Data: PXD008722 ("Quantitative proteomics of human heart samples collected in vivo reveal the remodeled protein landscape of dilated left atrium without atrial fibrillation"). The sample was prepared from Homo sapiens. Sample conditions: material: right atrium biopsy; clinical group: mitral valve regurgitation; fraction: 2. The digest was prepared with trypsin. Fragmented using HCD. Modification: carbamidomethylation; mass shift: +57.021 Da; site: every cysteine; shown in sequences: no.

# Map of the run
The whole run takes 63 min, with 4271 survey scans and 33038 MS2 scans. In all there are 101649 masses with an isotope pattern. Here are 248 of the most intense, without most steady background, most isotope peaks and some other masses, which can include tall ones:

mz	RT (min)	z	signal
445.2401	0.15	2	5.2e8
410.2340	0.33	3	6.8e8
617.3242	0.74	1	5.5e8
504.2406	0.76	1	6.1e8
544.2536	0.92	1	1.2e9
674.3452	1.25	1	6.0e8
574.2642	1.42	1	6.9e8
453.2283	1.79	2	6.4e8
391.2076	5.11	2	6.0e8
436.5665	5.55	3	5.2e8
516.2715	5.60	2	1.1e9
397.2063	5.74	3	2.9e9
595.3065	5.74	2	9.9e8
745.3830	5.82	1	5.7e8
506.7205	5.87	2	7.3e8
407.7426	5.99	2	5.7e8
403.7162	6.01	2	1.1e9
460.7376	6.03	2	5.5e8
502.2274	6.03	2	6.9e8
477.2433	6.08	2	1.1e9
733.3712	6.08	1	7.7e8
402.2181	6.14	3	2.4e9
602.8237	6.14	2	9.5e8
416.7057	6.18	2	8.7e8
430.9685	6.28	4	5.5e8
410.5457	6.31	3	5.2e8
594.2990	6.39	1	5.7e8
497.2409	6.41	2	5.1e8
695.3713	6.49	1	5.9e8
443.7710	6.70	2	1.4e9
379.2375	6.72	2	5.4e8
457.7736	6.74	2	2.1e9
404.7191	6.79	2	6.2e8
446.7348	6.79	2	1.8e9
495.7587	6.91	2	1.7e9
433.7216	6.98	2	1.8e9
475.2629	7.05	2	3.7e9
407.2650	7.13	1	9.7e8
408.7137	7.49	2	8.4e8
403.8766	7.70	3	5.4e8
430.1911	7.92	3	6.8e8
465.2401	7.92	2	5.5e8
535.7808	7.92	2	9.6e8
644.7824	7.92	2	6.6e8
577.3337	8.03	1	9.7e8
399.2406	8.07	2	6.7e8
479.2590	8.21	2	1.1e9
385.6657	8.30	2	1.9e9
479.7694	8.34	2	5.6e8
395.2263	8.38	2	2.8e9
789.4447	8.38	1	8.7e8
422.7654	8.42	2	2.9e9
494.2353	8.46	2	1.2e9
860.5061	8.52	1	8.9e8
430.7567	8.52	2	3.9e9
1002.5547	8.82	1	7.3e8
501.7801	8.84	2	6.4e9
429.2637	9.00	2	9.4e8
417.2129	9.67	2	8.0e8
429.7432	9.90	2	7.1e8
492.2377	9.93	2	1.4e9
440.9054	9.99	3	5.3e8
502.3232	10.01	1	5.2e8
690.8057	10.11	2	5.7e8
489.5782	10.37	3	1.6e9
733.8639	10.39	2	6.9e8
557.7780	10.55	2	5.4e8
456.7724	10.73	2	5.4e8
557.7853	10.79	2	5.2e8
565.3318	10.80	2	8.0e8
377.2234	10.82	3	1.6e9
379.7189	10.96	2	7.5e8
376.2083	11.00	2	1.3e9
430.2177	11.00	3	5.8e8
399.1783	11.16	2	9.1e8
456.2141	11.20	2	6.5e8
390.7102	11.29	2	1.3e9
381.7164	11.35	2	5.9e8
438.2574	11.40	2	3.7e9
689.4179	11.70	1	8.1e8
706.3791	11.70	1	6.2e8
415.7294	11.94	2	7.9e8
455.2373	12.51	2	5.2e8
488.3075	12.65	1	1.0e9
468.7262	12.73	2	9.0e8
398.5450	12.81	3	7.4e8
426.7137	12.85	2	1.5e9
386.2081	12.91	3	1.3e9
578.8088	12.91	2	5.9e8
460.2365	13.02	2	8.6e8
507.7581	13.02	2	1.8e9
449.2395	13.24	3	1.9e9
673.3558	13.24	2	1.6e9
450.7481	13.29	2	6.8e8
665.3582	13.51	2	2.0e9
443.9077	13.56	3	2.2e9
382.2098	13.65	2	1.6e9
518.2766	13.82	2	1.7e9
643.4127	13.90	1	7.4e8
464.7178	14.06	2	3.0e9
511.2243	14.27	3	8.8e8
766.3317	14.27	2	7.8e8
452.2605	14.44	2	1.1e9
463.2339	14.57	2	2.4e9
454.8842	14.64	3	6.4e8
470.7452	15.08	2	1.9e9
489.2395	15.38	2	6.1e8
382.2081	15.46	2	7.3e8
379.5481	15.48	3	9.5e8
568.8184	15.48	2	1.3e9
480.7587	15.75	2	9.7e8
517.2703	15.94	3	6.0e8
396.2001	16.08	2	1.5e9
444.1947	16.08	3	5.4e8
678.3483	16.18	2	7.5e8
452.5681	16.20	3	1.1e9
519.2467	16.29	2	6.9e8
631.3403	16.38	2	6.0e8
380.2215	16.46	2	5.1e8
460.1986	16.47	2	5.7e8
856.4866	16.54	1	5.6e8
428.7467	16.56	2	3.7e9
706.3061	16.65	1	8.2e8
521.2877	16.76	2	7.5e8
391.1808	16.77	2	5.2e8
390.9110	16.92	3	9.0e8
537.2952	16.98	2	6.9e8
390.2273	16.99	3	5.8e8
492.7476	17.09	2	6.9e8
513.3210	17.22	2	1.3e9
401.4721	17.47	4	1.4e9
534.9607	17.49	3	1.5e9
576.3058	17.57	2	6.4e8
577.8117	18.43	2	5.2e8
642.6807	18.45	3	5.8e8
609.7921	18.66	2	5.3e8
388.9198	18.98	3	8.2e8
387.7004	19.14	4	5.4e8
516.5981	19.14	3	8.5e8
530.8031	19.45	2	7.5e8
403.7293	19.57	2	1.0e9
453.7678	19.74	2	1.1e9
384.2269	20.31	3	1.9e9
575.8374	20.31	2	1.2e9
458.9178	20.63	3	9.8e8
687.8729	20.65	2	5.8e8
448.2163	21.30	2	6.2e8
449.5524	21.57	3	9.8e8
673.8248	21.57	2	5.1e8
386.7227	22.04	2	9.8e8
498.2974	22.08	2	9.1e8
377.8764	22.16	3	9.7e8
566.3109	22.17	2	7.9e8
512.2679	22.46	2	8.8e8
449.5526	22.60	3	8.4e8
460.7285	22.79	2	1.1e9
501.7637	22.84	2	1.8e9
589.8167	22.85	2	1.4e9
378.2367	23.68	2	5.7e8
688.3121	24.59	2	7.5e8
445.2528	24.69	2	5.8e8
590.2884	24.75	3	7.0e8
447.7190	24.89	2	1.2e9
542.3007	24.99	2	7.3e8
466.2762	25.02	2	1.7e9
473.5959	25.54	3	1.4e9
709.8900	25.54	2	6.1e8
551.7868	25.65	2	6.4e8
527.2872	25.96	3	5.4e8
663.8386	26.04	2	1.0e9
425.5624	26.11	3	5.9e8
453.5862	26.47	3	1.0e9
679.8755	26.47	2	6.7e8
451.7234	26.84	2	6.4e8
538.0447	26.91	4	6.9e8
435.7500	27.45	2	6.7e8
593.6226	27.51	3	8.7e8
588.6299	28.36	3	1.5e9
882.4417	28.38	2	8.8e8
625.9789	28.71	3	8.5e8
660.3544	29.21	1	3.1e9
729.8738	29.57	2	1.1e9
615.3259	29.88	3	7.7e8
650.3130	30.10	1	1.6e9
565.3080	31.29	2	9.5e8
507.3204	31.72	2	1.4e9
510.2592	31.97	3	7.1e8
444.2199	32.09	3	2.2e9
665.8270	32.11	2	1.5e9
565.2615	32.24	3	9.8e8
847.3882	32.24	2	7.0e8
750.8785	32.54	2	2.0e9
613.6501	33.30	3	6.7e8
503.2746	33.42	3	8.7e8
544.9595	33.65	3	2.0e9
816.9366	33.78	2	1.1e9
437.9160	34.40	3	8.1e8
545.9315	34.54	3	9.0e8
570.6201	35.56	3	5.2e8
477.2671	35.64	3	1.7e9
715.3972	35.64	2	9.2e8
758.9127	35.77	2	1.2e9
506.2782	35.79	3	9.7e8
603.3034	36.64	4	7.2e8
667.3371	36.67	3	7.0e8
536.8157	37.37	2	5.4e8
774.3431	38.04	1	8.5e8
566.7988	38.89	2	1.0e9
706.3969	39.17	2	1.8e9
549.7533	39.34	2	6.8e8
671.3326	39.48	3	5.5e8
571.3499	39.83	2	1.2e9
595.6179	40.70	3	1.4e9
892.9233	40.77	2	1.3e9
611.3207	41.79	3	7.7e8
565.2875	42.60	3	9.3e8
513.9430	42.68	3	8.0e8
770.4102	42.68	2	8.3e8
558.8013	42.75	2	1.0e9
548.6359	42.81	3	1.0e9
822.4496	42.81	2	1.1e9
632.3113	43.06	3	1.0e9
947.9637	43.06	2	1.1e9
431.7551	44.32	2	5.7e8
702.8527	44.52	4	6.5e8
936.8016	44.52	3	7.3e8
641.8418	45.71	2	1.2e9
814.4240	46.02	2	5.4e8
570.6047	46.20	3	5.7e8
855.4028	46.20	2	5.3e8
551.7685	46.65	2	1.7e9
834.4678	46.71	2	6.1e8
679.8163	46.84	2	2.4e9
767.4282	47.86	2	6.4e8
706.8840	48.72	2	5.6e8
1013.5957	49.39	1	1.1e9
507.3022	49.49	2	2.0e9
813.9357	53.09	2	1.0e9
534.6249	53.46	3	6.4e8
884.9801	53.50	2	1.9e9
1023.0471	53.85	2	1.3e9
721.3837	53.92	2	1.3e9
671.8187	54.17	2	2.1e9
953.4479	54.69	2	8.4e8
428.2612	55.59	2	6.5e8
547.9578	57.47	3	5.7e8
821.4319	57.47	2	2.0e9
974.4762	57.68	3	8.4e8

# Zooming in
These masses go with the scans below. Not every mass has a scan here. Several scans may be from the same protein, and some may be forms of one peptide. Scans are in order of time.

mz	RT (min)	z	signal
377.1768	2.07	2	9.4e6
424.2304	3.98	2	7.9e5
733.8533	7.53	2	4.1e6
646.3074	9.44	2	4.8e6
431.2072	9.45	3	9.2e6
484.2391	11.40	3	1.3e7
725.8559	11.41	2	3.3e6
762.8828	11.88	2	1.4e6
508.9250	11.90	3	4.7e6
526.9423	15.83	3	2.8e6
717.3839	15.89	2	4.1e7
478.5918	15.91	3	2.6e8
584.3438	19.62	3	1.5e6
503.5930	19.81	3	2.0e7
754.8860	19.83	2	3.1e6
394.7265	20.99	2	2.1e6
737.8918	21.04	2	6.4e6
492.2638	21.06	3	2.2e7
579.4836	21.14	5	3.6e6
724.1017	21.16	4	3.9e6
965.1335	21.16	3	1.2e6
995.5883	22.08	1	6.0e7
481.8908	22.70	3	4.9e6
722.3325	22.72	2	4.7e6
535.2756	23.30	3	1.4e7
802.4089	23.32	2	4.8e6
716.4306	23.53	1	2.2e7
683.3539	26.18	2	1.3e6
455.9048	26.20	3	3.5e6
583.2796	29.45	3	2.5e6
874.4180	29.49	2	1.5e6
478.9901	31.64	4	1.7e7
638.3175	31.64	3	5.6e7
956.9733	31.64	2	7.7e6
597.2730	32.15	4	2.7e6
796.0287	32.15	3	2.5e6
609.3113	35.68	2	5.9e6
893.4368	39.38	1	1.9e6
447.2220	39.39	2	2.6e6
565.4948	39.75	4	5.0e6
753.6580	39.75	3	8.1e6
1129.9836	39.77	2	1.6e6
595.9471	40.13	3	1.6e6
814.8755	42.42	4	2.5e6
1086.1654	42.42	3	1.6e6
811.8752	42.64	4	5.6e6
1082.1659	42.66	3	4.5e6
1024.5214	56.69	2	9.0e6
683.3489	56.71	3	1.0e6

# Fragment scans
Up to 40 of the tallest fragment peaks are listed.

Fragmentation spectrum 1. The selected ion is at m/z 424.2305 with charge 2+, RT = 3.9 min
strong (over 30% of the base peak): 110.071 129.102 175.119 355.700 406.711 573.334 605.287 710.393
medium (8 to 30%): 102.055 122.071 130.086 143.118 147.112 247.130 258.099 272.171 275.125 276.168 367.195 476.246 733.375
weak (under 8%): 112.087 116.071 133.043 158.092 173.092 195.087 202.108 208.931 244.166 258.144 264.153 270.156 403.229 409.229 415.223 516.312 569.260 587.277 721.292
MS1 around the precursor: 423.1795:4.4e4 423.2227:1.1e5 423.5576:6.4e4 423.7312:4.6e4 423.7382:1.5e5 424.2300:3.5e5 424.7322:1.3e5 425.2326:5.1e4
Likeliest peptide: HHGLVER
Match confidence: confident, 99%
Alternatives: n/a
Fragment ions:
102.06 imm(E)
110.07 imm(H)
112.09 imm(R-NH3)
158.09 y1-NH3
175.12 y1
195.09 internal HG
247.13 a2
275.13 b2
355.70 y6++
403.23 y3
415.22 parent-H2O++
516.31 y4
573.33 y5
710.39 y6

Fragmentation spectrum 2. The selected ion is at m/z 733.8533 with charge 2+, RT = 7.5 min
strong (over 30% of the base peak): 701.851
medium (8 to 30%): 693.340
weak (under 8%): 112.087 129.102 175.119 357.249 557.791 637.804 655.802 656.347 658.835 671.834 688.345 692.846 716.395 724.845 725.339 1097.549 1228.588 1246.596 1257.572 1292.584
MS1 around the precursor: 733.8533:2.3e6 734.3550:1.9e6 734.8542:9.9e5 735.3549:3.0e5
Likeliest peptide: KCYEM(+15.99)ASHLRR
Match confidence: possible, 60%
Alternatives: n/a
Fragment ions:
112.09 imm(R-NH3)
175.12 y1
637.80 b10-H2O++
701.85 parent-CH4SO++
724.85 parent-H2O++
725.34 parent-NH3++
1228.59 b10-CH4SO
1292.58 b10

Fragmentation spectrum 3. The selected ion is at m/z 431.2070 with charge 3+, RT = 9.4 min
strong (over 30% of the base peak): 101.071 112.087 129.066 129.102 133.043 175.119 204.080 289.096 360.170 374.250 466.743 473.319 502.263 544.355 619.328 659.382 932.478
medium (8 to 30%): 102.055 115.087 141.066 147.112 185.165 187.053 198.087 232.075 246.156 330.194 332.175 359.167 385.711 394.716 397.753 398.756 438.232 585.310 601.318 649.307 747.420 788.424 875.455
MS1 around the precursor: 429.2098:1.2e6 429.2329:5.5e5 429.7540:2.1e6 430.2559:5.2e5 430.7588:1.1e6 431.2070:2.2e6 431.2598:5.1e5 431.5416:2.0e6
Likeliest peptide: GACAGSEDAVKAR
Match confidence: confident, 99%
Alternatives: n/a
Fragment ions:
101.07 a2
102.06 imm(E)
112.09 imm(R-NH3)
129.07 b2
133.04 imm(C(cam))
175.12 y1
204.08 internal AC-CO
232.08 internal AC
246.16 y2
289.10 b3
330.19 y6++
374.25 y3
385.71 y7-H2O++
394.72 y7++
438.23 y8++
466.74 y9++
473.32 y4
502.26 y10++
544.36 y5
659.38 y6
788.42 y7
875.46 y8
932.48 y9

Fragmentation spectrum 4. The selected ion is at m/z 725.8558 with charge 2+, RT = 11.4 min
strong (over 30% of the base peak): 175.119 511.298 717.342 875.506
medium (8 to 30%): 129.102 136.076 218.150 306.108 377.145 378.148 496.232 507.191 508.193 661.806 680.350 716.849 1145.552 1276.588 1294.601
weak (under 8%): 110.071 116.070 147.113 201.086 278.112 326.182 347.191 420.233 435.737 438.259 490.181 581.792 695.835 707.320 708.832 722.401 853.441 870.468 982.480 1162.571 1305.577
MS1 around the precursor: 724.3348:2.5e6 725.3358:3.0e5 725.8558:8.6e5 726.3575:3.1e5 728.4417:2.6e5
Likeliest peptide: KCYEMASHLRR
Match confidence: probable, 90%
Alternatives: n/a
Fragment ions:
110.07 imm(H)
136.08 imm(Y)
175.12 y1
435.74 y7++
581.79 y9++
661.81 y10++
716.85 parent-H2O++
717.34 parent-NH3++
722.40 y6-NH3
853.44 y7-NH3
870.47 y7
982.48 y8-NH3
1145.55 y9-NH3
1162.57 y9
1276.59 b10
1305.58 y10-NH3

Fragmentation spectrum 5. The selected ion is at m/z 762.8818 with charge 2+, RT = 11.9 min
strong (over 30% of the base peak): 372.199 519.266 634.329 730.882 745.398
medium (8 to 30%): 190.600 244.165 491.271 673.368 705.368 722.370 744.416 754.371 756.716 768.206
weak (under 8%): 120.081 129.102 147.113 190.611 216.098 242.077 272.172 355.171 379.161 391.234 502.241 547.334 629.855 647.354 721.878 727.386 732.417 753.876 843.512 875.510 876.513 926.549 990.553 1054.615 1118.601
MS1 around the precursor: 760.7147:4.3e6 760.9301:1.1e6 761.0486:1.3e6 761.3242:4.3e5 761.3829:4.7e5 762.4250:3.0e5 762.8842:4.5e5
Likeliest peptide: DSGFQM(+15.99)NQLRGKK
Match confidence: probable, 90%
Alternatives: n/a
Fragment ions:
120.08 imm(F)
129.10 y1-H2O
147.11 y1
242.08 b3-H2O
673.37 y12-CH4SO++
705.37 y12++
730.88 parent-CH4SO++
753.88 parent-H2O++
754.37 parent-NH3++
843.51 y7
926.55 y8-CH4SO
990.55 y8
1054.62 y9-CH4SO
1118.60 y9

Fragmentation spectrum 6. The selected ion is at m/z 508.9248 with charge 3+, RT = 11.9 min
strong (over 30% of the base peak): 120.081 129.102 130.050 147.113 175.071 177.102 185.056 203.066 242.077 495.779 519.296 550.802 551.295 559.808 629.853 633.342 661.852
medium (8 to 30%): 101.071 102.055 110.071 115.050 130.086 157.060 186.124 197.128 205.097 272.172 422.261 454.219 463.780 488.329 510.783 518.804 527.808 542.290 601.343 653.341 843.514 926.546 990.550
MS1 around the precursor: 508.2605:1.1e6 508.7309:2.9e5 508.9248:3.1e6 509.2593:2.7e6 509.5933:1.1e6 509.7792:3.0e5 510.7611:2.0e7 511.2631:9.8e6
Same neutral mass as scan 5, at another charge and at about the same time. Shared peaks include that scan's y1, y7 and y8.
Likeliest peptide: DSGFQM(+15.99)NQLRGKK
Match confidence: confident, 99%
Alternatives: n/a
Fragment ions:
101.07 imm(Q)
120.08 imm(F)
129.10 y1-H2O
130.09 y1-NH3
147.11 y1
175.07 a2
177.10 internal GF-CO
185.06 b2-H2O
186.12 internal GK
203.07 b2
205.10 internal GF
242.08 b3-H2O
422.26 y7++
463.78 y8-CH4SO++
488.33 y4
495.78 y8++
527.81 y9-CH4SO++
551.30 y9-NH3++
559.81 y9++
601.34 y10-CH4SO++
629.85 y11-CH4SO++
633.34 y10++
653.34 y11-NH3++
661.85 y11++
843.51 y7
926.55 y8-CH4SO
990.55 y8

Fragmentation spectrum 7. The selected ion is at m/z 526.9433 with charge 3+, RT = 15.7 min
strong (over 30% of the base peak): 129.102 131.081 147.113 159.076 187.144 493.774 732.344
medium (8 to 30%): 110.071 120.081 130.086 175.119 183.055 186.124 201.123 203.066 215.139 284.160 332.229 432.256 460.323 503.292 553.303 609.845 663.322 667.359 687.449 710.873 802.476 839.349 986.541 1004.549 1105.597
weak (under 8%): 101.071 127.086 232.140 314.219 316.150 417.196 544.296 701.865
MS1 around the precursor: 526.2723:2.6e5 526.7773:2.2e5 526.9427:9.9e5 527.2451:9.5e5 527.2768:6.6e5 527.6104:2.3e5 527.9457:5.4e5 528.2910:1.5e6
Likeliest peptide: SASDLTW(+15.99)DNLKGKK
Match confidence: probable, 90%
Alternatives: n/a
Fragment ions:
129.10 y1-H2O
130.09 y1-NH3
131.08 a2
147.11 y1
159.08 b2
186.12 internal KG
187.14 internal LT-CO
203.07 internal SD
215.14 internal LT
314.22 y3-H2O
316.15 internal SDL
332.23 y3
417.20 internal SDLT
460.32 y4
493.77 y8-H2O++
544.30 y9-H2O++
553.30 y9++
609.85 y10++
667.36 y11++
687.45 y6
701.87 y12-H2O++
710.87 y12++
802.48 y7
986.54 y8-H2O
1004.55 y8
1105.60 y9

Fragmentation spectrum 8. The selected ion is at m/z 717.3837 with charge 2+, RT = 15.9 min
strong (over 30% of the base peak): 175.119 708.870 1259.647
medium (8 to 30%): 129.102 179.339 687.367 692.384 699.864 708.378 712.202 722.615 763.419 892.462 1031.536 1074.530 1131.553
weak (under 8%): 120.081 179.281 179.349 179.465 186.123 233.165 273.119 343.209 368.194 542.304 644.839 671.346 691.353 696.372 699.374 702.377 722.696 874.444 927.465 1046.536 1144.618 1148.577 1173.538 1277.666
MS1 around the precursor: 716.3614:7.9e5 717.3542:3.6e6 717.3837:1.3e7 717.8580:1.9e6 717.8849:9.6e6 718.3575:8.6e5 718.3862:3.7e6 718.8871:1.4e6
Likeliest peptide: GAGSIREAGGAFGKR
Match confidence: confident, 99%
Alternatives: n/a
Fragment ions:
120.08 imm(F)
175.12 y1
186.12 internal GK
273.12 b4
343.21 y3-NH3
368.19 b5-H2O
542.30 b6
644.84 y13-NH3++
671.35 b7
692.38 y7
708.38 parent-H2O++
708.87 parent-NH3++
763.42 y8
874.44 y9-H2O
892.46 y9
927.47 b11
1031.54 y10-NH3
1046.54 a12
1074.53 b12
1131.55 b13
1144.62 y11-NH3
1259.65 b14

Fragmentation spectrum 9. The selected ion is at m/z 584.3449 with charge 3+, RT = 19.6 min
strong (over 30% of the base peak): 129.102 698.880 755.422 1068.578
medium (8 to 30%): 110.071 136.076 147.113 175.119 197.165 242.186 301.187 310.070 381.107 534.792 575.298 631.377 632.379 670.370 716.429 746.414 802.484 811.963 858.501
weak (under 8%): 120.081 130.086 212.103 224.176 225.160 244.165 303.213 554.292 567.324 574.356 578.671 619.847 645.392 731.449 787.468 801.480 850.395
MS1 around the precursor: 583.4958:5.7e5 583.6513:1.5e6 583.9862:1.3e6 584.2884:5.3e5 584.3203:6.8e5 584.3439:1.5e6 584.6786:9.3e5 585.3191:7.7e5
Likeliest peptide: KLIGTAVPQRTSPTGPK
Match confidence: confident, 99%
Alternatives: n/a
Fragment ions:
129.10 y1-H2O
130.09 y1-NH3
147.11 y1
224.18 b2-H2O
225.16 b2-NH3
242.19 b2
244.17 y2
301.19 y3
534.79 y10++
578.67 parent-NH3+++
619.85 y12++
670.37 y13++
698.88 y14++
746.41 y15-H2O++
755.42 y15++
811.96 y16++
1068.58 y10

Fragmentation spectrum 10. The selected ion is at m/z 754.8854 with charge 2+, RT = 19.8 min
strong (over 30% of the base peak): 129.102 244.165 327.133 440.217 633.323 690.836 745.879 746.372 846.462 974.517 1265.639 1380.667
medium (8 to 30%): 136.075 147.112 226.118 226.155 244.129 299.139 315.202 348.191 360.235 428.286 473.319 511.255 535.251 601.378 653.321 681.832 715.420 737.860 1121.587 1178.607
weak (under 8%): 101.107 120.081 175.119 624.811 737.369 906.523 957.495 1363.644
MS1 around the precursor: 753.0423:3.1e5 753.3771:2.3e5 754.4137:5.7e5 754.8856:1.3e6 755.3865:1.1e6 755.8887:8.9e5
Likeliest peptide: KDSGFQMNQLRGK
Match confidence: confident, 99%
Alternatives: n/a
Fragment ions:
101.11 a1
120.08 imm(F)
129.10 y1-H2O
147.11 y1
226.12 b2-H2O
244.13 b2
360.24 y3
473.32 y4
535.25 b5
601.38 y5
624.81 y11-NH3++
633.32 y11++
653.32 b11++
681.83 b12++
690.84 y12++
715.42 y6
745.88 parent-H2O++
746.37 parent-NH3++
846.46 y7
957.50 y8-NH3
974.52 y8
1121.59 y9
1178.61 y10
1265.64 y11
1363.64 y12-NH3
1380.67 y12

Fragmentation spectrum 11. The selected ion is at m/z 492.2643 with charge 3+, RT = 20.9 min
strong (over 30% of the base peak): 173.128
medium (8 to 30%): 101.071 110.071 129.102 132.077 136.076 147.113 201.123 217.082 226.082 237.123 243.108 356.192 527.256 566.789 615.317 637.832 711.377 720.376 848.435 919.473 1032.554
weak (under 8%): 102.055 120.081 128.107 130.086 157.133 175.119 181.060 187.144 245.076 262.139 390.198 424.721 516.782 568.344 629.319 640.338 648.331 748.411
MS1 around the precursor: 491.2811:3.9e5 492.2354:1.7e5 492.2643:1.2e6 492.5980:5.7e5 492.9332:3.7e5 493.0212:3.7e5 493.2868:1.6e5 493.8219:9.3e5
Likeliest peptide: TVNQLAHALHQDK
Match confidence: confident, 99%
Alternatives: n/a
Fragment ions:
101.07 imm(Q)
110.07 imm(H)
129.10 y1-H2O
130.09 y1-NH3
147.11 y1
173.13 a2
201.12 b2
243.11 internal NQ
262.14 y2
356.19 y6++
390.20 y3
424.72 y7++
516.78 y9++
527.26 y4
629.32 y11-NH3++
637.83 y11++
640.34 y5
711.38 y6
848.44 y7
919.47 y8
1032.55 y9

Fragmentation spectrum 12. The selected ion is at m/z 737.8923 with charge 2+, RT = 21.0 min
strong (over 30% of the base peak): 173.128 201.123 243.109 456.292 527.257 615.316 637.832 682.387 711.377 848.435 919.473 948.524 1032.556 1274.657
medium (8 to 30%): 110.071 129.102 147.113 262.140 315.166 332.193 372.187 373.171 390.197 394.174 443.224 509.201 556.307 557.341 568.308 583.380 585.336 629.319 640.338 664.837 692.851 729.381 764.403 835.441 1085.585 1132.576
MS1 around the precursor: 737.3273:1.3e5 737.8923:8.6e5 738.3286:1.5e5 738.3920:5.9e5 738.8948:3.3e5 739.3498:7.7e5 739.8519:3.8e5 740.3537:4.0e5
The same neutral mass as scan 11, in a different charge state and at about the same time. Recurring here: that scan's y3, y4, y5, y6, y7, y8, y9 and y11++.
Likeliest peptide: TVNQLAHALHQDK
Match confidence: confident, 99%
Alternatives: n/a
Fragment ions:
110.07 imm(H)
129.10 y1-H2O
147.11 y1
173.13 a2
201.12 b2
243.11 internal NQ
262.14 y2
315.17 b3
372.19 y3-H2O
373.17 y3-NH3
390.20 y3
443.22 b4
527.26 y4
556.31 b5
629.32 y11-NH3++
637.83 y11++
640.34 y5
664.84 b12++
711.38 y6
729.38 parent-NH3++
764.40 b7
835.44 b8
848.44 y7
919.47 y8
948.52 b9
1032.56 y9
1085.59 b10
1274.66 y11

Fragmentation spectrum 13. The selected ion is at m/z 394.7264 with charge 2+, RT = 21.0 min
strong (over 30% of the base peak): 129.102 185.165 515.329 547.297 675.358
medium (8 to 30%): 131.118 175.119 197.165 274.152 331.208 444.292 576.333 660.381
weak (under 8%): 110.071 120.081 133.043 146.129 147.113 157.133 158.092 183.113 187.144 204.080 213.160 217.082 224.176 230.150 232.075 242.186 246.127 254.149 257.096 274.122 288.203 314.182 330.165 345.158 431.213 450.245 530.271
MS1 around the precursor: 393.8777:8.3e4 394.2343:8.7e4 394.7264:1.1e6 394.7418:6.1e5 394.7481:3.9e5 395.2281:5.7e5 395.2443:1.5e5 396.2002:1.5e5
Likeliest peptide: ICAIGVR
Match confidence: confident, 99%
Alternatives: n/a
Fragment ions:
133.04 imm(C(cam))
158.09 y1-NH3
175.12 y1
246.13 a2
274.12 b2
314.18 y3-NH3
331.21 y3
345.16 b3
444.29 y4
515.33 y5
675.36 y6

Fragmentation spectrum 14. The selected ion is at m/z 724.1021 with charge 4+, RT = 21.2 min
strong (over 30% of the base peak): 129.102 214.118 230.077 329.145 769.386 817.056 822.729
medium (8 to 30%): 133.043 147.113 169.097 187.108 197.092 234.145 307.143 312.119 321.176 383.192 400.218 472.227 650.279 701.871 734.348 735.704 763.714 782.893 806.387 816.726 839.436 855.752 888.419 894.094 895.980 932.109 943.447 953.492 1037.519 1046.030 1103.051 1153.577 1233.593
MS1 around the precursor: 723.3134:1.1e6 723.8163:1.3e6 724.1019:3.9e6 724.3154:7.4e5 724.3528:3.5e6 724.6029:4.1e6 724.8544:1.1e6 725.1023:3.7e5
Likeliest peptide: VNDVCTNGQDLIKKNNHHEENISSK
Match confidence: confident, 99%
Alternatives: n/a
Fragment ions:
129.10 y1-H2O
133.04 imm(C(cam))
147.11 y1
197.09 b2-NH3
214.12 b2
230.08 internal ND
234.15 y2
312.12 b3-NH3
321.18 y3
329.15 b3
472.23 y8++
735.70 y19+++
769.39 y20+++
782.89 y13++
806.39 y7
822.73 y21+++
839.44 y14++
855.75 y22+++
894.09 y23+++
895.98 y15++
932.11 y24+++
943.45 y8
953.49 y16++
1037.52 y18-NH3++
1046.03 y18++
1103.05 y19++
1153.58 y20++
1233.59 y21++

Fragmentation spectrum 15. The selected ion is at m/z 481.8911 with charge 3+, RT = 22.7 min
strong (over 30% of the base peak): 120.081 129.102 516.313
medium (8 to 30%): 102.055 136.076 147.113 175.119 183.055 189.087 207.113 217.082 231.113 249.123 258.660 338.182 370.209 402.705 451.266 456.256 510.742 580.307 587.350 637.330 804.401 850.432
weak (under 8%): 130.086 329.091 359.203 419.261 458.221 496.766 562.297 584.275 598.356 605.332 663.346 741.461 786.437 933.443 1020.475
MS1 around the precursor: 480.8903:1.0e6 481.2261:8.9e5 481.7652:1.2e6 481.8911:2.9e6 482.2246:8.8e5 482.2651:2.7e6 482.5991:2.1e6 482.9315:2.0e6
Likeliest peptide: EFFSEGCAPGSKK
Match confidence: confident, 99%
Alternatives: n/a
Fragment ions:
102.06 a1
120.08 imm(F)
129.10 y1-H2O
130.09 y1-NH3
147.11 y1
189.09 internal SE-CO
217.08 internal SE
249.12 a2
258.66 y5++
370.21 internal PGSK
402.71 y8++
419.26 y4
458.22 y9-H2O++
510.74 y10++
516.31 y5
584.28 y11++
587.35 y6
804.40 y8
933.44 y9
1020.48 y10

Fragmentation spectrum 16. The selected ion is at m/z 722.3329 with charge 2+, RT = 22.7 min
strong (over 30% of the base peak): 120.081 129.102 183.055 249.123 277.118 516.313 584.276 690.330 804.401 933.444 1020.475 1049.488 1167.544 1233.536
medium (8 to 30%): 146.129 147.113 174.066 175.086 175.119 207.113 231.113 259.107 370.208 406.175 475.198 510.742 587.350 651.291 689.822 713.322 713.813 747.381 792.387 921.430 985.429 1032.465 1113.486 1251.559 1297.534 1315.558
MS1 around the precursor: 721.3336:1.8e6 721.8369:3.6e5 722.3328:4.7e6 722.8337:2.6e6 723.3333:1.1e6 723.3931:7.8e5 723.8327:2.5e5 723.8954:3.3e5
The same neutral mass as scan 15, at another charge and at about the same time. The peaks in common include that scan's y1, y5, y6, y8, y9, y10, y10++ and y11++.
Likeliest peptide: EFFSEGCAPGSKK
Match confidence: confident, 99%
Alternatives: n/a
Fragment ions:
120.08 imm(F)
129.10 y1-H2O
147.11 y1
249.12 a2
259.11 b2-H2O
277.12 b2
370.21 internal PGSK
406.18 b3-H2O
510.74 y10++
516.31 y5
584.28 y11++
587.35 y6
713.32 parent-H2O++
713.81 parent-NH3++
747.38 y7
804.40 y8
933.44 y9
1020.48 y10
1167.54 y11

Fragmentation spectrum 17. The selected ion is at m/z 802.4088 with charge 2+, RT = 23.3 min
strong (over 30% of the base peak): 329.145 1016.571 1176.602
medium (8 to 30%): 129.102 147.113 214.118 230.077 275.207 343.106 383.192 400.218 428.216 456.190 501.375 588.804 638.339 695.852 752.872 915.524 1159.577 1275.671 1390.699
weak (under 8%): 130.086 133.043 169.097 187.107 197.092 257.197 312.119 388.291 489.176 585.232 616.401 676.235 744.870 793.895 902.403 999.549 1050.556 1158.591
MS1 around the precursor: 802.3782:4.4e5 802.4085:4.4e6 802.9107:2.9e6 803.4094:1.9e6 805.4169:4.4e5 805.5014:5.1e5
Relative to scan 14, this peptide measures about 1289.58 Da lighter. Recurring here: that scan's b2, b3 and y1. Shifted by that mass, divided by the ion's charge: scan 14's y21++ to 588.80 (y10++ here).
Likeliest peptide: VNDVCTNGQDLIKK
Match confidence: confident, 99%
Alternatives: n/a
Fragment ions:
129.10 y1-H2O
130.09 y1-NH3
133.04 imm(C(cam))
147.11 y1
197.09 b2-NH3
214.12 b2
230.08 internal ND
257.20 y2-H2O
275.21 y2
312.12 b3-NH3
329.15 b3
388.29 y3
400.22 a4
428.22 b4
489.18 internal NDVC
501.38 y4
588.80 y10++
616.40 y5
638.34 y11++
695.85 y12++
752.87 y13++
793.90 parent-NH3++
915.52 y8
999.55 y9-NH3
1016.57 y9
1158.59 y10-H2O
1159.58 y10-NH3
1176.60 y10
1275.67 y11
1390.70 y12

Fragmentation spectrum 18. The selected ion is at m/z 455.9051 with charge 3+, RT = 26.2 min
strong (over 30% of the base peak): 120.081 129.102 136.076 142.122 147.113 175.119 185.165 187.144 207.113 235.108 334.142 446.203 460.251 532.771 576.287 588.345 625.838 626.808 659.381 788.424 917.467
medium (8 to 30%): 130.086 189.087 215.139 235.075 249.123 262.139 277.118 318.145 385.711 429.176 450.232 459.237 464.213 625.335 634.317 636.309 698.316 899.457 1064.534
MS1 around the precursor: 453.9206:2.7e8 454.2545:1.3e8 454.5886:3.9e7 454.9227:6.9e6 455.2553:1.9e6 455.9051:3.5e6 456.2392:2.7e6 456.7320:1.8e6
Likeliest peptide: ITSFEEAKGLDR
Match confidence: confident, 99%
Alternatives: n/a
Fragment ions:
120.08 imm(F)
175.12 y1
187.14 a2
189.09 internal TS
207.11 internal SF-CO
215.14 b2
235.11 internal SF
249.12 internal FE-CO
277.12 internal FE
385.71 y7-H2O++
450.23 parent-NH3+++
459.24 y8++
460.25 y4
532.77 y9++
576.29 y10++
588.35 y5
626.81 y11++
659.38 y6
788.42 y7
899.46 y8-H2O
917.47 y8
1064.53 y9

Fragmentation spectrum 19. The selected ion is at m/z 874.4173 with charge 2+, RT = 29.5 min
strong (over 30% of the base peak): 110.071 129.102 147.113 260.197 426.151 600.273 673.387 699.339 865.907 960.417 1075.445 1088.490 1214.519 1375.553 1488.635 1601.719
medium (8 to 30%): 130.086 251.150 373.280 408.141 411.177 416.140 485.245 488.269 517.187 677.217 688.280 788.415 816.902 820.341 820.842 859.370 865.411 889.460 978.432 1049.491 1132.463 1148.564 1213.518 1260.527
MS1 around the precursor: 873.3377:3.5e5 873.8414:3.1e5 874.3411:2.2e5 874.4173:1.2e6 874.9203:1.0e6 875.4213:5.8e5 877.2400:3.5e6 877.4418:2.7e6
Likeliest peptide: DRVNDVCTN(+0.98)GQDLIK
Match confidence: confident, 99%
Alternatives: n/a
Fragment ions:
129.10 y1-H2O
130.09 y1-NH3
147.11 y1
260.20 y2
373.28 y3
416.14 internal N(+0.98)GQD
485.25 b4
600.27 b5
673.39 y6
688.28 b12++
699.34 b6
788.42 y7
816.90 y14++
859.37 b7
865.41 parent-H2O++
865.91 parent-NH3++
889.46 y8
960.42 b8
1049.49 y9
1075.45 b9
1132.46 b10
1148.56 y10
1260.53 b11
1375.55 b12
1488.64 b13
1601.72 b14

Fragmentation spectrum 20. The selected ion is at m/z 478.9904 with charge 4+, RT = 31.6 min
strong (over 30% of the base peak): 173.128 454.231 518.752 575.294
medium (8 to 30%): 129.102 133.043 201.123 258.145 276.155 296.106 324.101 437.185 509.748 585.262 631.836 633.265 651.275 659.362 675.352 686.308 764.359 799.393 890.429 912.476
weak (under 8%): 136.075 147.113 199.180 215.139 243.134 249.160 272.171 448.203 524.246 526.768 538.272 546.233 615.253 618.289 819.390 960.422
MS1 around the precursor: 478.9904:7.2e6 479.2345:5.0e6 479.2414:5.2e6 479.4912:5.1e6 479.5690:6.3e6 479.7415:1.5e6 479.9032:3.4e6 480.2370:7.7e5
Likeliest peptide: KCSTSSLLEACTFRRP
Match confidence: probable, 90%
Alternatives: n/a
Fragment ions:
133.04 imm(C(cam))
173.13 internal SL-CO
201.12 internal SL
215.14 internal LE-CO
243.13 internal LE
272.17 y2
454.23 y7++
509.75 y8-H2O++
518.75 y8++
546.23 b5-H2O
575.29 y9++
631.84 y10++
633.27 b6-H2O
651.28 b6
659.36 y5-NH3
675.35 y11++
764.36 b7
819.39 y6-NH3
890.43 y7-NH3

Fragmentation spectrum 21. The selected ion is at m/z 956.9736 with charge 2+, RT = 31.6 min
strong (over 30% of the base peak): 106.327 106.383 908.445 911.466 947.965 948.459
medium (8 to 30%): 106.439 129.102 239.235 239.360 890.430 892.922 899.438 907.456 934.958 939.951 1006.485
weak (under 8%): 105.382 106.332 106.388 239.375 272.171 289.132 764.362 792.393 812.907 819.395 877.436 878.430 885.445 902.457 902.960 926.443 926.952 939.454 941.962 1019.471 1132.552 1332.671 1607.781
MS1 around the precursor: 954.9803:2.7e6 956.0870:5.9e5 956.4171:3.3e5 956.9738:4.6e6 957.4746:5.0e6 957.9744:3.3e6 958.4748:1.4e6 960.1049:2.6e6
Likeliest peptide: KCSTSSLLEACTFRRP
Match confidence: probable, 90%
Alternatives: n/a
Fragment ions:
272.17 y2
289.13 b2
764.36 b7
812.91 y14++
819.40 y6-NH3
877.44 b8
890.43 y7-NH3
892.92 y15++
899.44 b15++
907.46 y7
947.97 parent-H2O++
948.46 parent-NH3++
1006.49 b9
1019.47 y8-NH3
1132.55 y9-NH3
1332.67 y11-NH3
1607.78 y14-NH3

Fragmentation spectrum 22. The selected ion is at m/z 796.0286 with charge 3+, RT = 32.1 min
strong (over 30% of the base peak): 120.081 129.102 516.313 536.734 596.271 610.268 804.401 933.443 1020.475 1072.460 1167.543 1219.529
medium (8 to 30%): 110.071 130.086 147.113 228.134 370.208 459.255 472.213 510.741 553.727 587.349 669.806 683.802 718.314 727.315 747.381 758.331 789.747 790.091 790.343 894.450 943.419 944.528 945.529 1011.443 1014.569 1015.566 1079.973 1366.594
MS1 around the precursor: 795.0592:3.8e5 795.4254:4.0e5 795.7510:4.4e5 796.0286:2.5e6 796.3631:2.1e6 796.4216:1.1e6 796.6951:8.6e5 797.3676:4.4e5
Against scan 15, this peptide measures about 942.41 Da heavier. The peaks in common include that scan's y1, y5, y6, y8, y9, y10 and y10++.
Likeliest peptide: INHCRFDEFFSEGCAPGSKK
Match confidence: confident, 99%
Alternatives: n/a
Fragment ions:
110.07 imm(H)
120.08 imm(F)
129.10 y1-H2O
130.09 y1-NH3
147.11 y1
228.13 b2
370.21 internal PGSK
472.21 b7++
510.74 y10++
516.31 y5
536.73 b8++
587.35 y6
610.27 b9++
683.80 b10++
718.31 b11-H2O++
727.32 b11++
747.38 y7
758.33 y19+++
790.34 parent-NH3+++
804.40 y8
933.44 y9
943.42 b7
1011.44 y17++
1020.48 y10
1072.46 b8
1079.97 y18++
1167.54 y11
1219.53 b9
1366.59 b10

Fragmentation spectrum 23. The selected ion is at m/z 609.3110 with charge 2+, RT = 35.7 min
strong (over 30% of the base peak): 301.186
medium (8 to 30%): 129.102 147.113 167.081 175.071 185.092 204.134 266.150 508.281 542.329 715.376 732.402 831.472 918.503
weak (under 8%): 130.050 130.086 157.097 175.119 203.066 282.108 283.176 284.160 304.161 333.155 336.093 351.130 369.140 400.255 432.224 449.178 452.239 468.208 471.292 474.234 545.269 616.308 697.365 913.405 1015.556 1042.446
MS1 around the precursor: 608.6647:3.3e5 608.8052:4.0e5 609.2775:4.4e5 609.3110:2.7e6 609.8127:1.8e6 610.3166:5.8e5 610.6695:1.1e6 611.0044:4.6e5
Likeliest peptide: DSPSVW(+3.99)AAVPGK
Match confidence: probable, 90%
Alternatives: n/a
Fragment ions:
129.10 y1-H2O
130.09 y1-NH3
147.11 y1
157.10 internal SP-CO
167.08 internal SP-H2O
175.07 a2
185.09 internal SP
203.07 b2
204.13 y2
282.11 b3-H2O
283.18 y3-H2O
284.16 y3-NH3
301.19 y3
333.16 internal W(+3.99)AA
369.14 b4-H2O
400.26 y4
432.22 internal VW(+3.99)AA
468.21 b5-H2O
471.29 y5
474.23 internal PSVW(+3.99)
508.28 y10++
542.33 y6
545.27 internal PSVW(+3.99)A
616.31 internal PSVW(+3.99)AA
715.38 y7-NH3
732.40 y7
831.47 y8
918.50 y9
1015.56 y10

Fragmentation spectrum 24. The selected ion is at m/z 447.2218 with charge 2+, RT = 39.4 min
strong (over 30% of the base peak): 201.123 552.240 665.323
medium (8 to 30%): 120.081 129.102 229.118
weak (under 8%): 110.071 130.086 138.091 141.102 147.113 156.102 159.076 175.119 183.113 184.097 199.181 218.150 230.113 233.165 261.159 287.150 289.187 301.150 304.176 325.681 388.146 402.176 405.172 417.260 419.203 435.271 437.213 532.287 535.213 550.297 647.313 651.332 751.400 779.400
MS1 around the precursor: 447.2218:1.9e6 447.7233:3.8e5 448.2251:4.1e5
Likeliest peptide: DLLFRDD
Match confidence: probable, 90%
Alternatives: n/a
Fragment ions:
120.08 imm(F)
201.12 a2
229.12 b2
233.17 internal LF-CO
261.16 internal LF
304.18 internal FR
388.15 y3-NH3
405.17 y3
417.26 internal LFR
419.20 internal FRD
532.29 internal LFRD
535.21 y4-NH3
552.24 y4
647.31 y5-H2O
665.32 y5

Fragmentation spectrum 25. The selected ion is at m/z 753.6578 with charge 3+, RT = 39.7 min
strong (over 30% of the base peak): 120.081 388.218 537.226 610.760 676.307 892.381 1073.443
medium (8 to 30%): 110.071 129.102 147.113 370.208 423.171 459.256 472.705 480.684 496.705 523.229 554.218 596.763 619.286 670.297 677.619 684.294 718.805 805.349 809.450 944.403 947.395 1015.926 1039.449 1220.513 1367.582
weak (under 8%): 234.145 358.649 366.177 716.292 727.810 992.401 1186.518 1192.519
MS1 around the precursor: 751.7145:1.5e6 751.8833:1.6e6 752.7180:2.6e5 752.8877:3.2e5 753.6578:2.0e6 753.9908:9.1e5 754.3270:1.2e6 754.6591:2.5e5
Likeliest peptide: IN(+0.98)HCRFDEFFSEGCAPGSK
Match confidence: probable, 95%
Alternatives: n/a
Fragment ions:
110.07 imm(H)
120.08 imm(F)
129.10 y1-H2O
147.11 y1
234.15 y2
366.18 b3
370.21 y4-H2O
388.22 y4
459.26 y5
472.71 b7++
537.23 b8++
610.76 b9++
619.29 y6
676.31 y7
677.62 y17+++
684.29 b10++
718.81 b11-H2O++
727.81 b11++
805.35 y8
892.38 y9
944.40 b7
947.40 y16++
1015.93 y17++
1039.45 y10
1073.44 b8
1186.52 y11
1192.52 a9
1220.51 b9
1367.58 b10

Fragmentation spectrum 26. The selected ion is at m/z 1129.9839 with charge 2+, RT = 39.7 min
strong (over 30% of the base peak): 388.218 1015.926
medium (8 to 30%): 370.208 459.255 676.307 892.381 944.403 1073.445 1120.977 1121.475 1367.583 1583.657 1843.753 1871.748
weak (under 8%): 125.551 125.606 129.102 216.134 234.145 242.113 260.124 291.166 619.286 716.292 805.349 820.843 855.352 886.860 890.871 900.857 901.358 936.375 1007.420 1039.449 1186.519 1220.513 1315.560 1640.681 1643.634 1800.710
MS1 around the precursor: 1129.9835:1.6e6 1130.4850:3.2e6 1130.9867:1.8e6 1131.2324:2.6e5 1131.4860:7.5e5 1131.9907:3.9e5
The same neutral mass as scan 25, at another charge and at about the same time. Shared peaks include that scan's y5, y6, y7, y8, y9, y10, y11 and y17++.
Likeliest peptide: IN(+0.98)HCRFDEFFSEGCAPGSK
Match confidence: confident, 98%
Alternatives: n/a
Fragment ions:
129.10 y1-H2O
216.13 y2-H2O
234.15 y2
242.11 internal PGS
291.17 y3
370.21 y4-H2O
388.22 y4
459.26 y5
619.29 y6
676.31 y7
805.35 y8
820.84 b13++
892.38 y9
900.86 b14++
901.36 b14++ isotope
936.38 b15++
944.40 b7
1007.42 y17-NH3++
1015.93 y17++
1039.45 y10
1073.45 b8
1120.98 parent-H2O++
1121.48 parent-NH3++
1186.52 y11
1220.51 b9
1315.56 y12
1367.58 b10
1583.66 b12
1640.68 b13
1800.71 b14
1843.75 a15
1871.75 b15

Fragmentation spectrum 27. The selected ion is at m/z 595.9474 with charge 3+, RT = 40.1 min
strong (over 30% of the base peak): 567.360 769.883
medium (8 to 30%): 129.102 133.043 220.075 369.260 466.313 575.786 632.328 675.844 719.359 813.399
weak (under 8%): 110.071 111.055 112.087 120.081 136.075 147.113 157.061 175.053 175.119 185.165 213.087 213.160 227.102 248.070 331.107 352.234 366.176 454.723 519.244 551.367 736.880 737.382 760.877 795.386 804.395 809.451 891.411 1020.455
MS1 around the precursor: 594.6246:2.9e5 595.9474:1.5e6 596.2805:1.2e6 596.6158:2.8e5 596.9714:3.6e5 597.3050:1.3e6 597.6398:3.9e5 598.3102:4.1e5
Likeliest peptide: not identified

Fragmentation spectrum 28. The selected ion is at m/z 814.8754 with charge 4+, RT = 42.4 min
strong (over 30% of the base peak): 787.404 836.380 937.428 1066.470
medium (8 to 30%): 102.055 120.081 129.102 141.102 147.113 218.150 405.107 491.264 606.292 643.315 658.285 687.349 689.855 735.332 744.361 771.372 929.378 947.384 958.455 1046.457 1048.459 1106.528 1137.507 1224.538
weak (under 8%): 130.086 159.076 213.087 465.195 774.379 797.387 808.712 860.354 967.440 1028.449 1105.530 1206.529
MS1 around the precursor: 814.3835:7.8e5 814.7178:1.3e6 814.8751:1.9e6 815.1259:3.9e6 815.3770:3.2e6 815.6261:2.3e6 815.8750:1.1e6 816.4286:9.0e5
Likeliest peptide: (+27.99)-LKCDEWSVNSVGKIECVSAETTEDCIAK
Match confidence: probable, 85%
Alternatives: n/a
Fragment ions:
102.06 imm(E)
129.10 y1-H2O
130.09 y1-NH3
147.11 y1
159.08 internal SA
218.15 y2
405.11 internal CDE
465.20 b7-H2O++
491.26 y4
606.29 y5
735.33 y6
836.38 y7
860.35 b6
929.38 b7-H2O
937.43 y8
947.38 b7
967.44 b16++
1028.45 b8-H2O
1046.46 b8
1048.46 y9-H2O
1066.47 y9
1137.51 y10
1206.53 y11-H2O
1224.54 y11

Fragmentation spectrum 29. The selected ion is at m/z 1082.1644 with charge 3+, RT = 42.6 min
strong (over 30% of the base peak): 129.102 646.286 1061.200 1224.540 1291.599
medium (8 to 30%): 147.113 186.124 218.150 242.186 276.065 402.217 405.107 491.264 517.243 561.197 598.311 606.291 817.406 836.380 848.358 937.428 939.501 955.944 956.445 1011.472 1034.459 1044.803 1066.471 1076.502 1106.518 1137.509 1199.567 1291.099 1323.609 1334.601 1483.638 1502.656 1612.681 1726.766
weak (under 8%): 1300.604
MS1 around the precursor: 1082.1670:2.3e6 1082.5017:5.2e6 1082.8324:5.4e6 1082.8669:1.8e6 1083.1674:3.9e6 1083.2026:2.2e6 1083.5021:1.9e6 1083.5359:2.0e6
Against scan 28, this peptide measures about 12.00 Da lighter. Recurring here: scan 28's y2, y4, y5, y7, y8, y9, y10 and y11. Moved by the same mass: that scan's b6 to 848.36, b8 to 1034.46.
Likeliest peptide: LKCDEW(+15.99)SVNSVGKIECVSAETTEDCIAK
Match confidence: probable, 90%
Alternatives: n/a
Fragment ions:
129.10 y1-H2O
147.11 y1
186.12 internal GK
218.15 y2
242.19 b2
276.07 internal CD
402.22 b3
405.11 internal CDE
491.26 y4
517.24 b4
606.29 y5
646.29 b5
836.38 y7
848.36 b6
937.43 y8
955.94 y17++
956.45 y17++ isotope
1034.46 b8
1066.47 y9
1137.51 y10
1224.54 y11
1291.10 y23-H2O++
1291.60 y23-NH3++
1323.61 y12
1334.60 b11
1483.64 y13
1612.68 y14

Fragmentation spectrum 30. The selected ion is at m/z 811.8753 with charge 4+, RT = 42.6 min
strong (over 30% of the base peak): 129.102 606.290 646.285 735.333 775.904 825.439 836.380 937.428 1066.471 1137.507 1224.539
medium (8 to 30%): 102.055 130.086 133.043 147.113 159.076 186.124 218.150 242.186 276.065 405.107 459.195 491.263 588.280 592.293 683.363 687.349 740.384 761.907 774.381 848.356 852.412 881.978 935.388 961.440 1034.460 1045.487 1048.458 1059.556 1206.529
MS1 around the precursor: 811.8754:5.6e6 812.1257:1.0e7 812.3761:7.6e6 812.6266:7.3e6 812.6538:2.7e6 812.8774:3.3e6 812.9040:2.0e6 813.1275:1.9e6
Same neutral mass as scan 29, at another charge and at about the same time. Recurring here: scan 29's y2, y4, y5, y7, y8, y9, y10 and y11.
Likeliest peptide: LKCDEW(+15.99)SVNSVGKIECVSAETTEDCIAK
Match confidence: probable, 90%
Alternatives: n/a
Fragment ions:
102.06 imm(E)
129.10 y1-H2O
130.09 y1-NH3
133.04 imm(C(cam))
147.11 y1
159.08 internal SA
186.12 internal GK
218.15 y2
242.19 b2
276.07 internal CD
405.11 internal CDE
459.20 b7-H2O++
491.26 y4
588.28 y5-H2O
606.29 y5
646.29 b5
735.33 y6
836.38 y7
848.36 b6
935.39 b7
937.43 y8
961.44 b16++
1034.46 b8
1045.49 b18-H2O++
1048.46 y9-H2O
1066.47 y9
1137.51 y10
1206.53 y11-H2O
1224.54 y11

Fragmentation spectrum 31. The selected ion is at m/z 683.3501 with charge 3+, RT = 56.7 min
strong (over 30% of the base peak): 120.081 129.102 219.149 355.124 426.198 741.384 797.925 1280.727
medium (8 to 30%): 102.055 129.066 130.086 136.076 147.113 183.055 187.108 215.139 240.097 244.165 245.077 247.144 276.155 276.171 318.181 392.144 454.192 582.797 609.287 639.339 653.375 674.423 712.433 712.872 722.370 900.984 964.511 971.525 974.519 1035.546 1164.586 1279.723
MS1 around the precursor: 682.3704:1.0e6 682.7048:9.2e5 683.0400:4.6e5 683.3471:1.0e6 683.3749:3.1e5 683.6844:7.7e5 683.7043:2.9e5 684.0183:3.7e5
Likeliest peptide: (-17.03)-QQDVLGFLEANKIGFEEK
Match confidence: confident, 99%
Alternatives: n/a
Fragment ions:
102.06 imm(E)
120.08 imm(F)
129.10 y1-H2O
130.09 y1-NH3
147.11 y1
240.10 b2
276.16 y2
318.18 internal LGF
355.12 b3
426.20 a4
454.19 b4
582.80 y10++
609.29 y5
639.34 y11++
712.87 y12++
722.37 y6
741.38 y13++
797.93 y14++
964.51 y8
1035.55 y9
1164.59 y10

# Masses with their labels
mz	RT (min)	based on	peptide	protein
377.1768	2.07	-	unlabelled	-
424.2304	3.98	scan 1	HHGLVER	CRTC3 (or a close relative)
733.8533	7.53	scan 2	KCYEM(+15.99)ASHLRR (uncertain)	PFN1, if the peptide is right
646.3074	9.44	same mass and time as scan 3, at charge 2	GACAGSEDAVKAR	SPTAN1
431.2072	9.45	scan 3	GACAGSEDAVKAR	SPTAN1
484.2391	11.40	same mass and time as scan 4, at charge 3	KCYEMASHLRR	PFN1
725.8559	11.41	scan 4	KCYEMASHLRR	PFN1
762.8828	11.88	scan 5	DSGFQM(+15.99)NQLRGKK	TF
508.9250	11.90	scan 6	DSGFQM(+15.99)NQLRGKK	TF
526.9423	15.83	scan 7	SASDLTW(+15.99)DNLKGKK	TF
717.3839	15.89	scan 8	GAGSIREAGGAFGKR	ATP5IF1
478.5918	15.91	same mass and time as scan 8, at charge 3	GAGSIREAGGAFGKR	ATP5IF1
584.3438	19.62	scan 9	KLIGTAVPQRTSPTGPK	MAPRE3
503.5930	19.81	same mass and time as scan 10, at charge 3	KDSGFQMNQLRGK	TF
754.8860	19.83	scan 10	KDSGFQMNQLRGK	TF
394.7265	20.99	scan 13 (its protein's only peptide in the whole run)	ICAIGVR	LIPT2 (rests on one peptide)
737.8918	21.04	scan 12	TVNQLAHALHQDK	MFN2
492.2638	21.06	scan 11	TVNQLAHALHQDK	MFN2
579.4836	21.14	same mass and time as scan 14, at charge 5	VNDVCTNGQDLIKKNNHHEENISSK	SPTAN1
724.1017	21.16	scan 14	VNDVCTNGQDLIKKNNHHEENISSK	SPTAN1
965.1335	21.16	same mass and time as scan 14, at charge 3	VNDVCTNGQDLIKKNNHHEENISSK	SPTAN1
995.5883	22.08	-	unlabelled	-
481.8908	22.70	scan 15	EFFSEGCAPGSKK	TF
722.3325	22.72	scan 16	EFFSEGCAPGSKK	TF
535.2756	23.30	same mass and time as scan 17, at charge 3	VNDVCTNGQDLIKK	SPTAN1
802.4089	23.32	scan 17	VNDVCTNGQDLIKK	SPTAN1
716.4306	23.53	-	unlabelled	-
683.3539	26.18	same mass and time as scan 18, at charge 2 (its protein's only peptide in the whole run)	ITSFEEAKGLDR	PPP3CA (rests on one peptide)
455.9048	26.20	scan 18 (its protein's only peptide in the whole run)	ITSFEEAKGLDR	PPP3CA (rests on one peptide)
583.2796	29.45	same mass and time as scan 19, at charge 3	DRVNDVCTN(+0.98)GQDLIK	SPTAN1
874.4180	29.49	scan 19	DRVNDVCTN(+0.98)GQDLIK	SPTAN1
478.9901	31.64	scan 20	KCSTSSLLEACTFRRP	TF
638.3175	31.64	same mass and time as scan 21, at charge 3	KCSTSSLLEACTFRRP	TF
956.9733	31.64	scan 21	KCSTSSLLEACTFRRP	TF
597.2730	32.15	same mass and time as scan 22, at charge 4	INHCRFDEFFSEGCAPGSKK	TF
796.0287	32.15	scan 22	INHCRFDEFFSEGCAPGSKK	TF
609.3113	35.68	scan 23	DSPSVW(+3.99)AAVPGK	PFN1
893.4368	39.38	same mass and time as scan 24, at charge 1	DLLFRDD	TF
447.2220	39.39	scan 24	DLLFRDD	TF
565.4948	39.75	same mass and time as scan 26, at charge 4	IN(+0.98)HCRFDEFFSEGCAPGSK	TF
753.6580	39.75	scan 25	IN(+0.98)HCRFDEFFSEGCAPGSK	TF
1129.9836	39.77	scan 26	IN(+0.98)HCRFDEFFSEGCAPGSK	TF
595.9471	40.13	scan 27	unlabelled	-
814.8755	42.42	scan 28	(+27.99)-LKCDEWSVNSVGKIECVSAETTEDCIAK	TF
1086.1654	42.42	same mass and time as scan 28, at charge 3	(+27.99)-LKCDEWSVNSVGKIECVSAETTEDCIAK	TF
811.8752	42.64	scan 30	LKCDEW(+15.99)SVNSVGKIECVSAETTEDCIAK	TF
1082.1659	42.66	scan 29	LKCDEW(+15.99)SVNSVGKIECVSAETTEDCIAK	TF
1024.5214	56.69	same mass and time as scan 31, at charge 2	(-17.03)-QQDVLGFLEANKIGFEEK	SH3BGRL
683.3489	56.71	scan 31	(-17.03)-QQDVLGFLEANKIGFEEK	SH3BGRL

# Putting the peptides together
- Scans 3, 14, 17 and 19: 4 peptides of Spectrin alpha chain, non-erythrocytic 1 (SPTAN1, Q13813). These scans cover residues 1620-1632 and 1924-1950 of its 2472 residues.
- Scans 4 and 23: 2 peptides of Profilin-1 (PFN1, P07737). These scans cover residues 27-38 and 127-137 of its 140 residues. Scan 2 may belong here too.
- Scans 5, 6, 7, 10, 15, 16, 20, 21, 22, 24, 25, 26, 28, 29 and 30: 9 peptides of Serotransferrin (TF, P02787). These scans cover residues 122-135, 372-399, 454-467, 490-509, 647-653 and 683-698 of its 698 residues.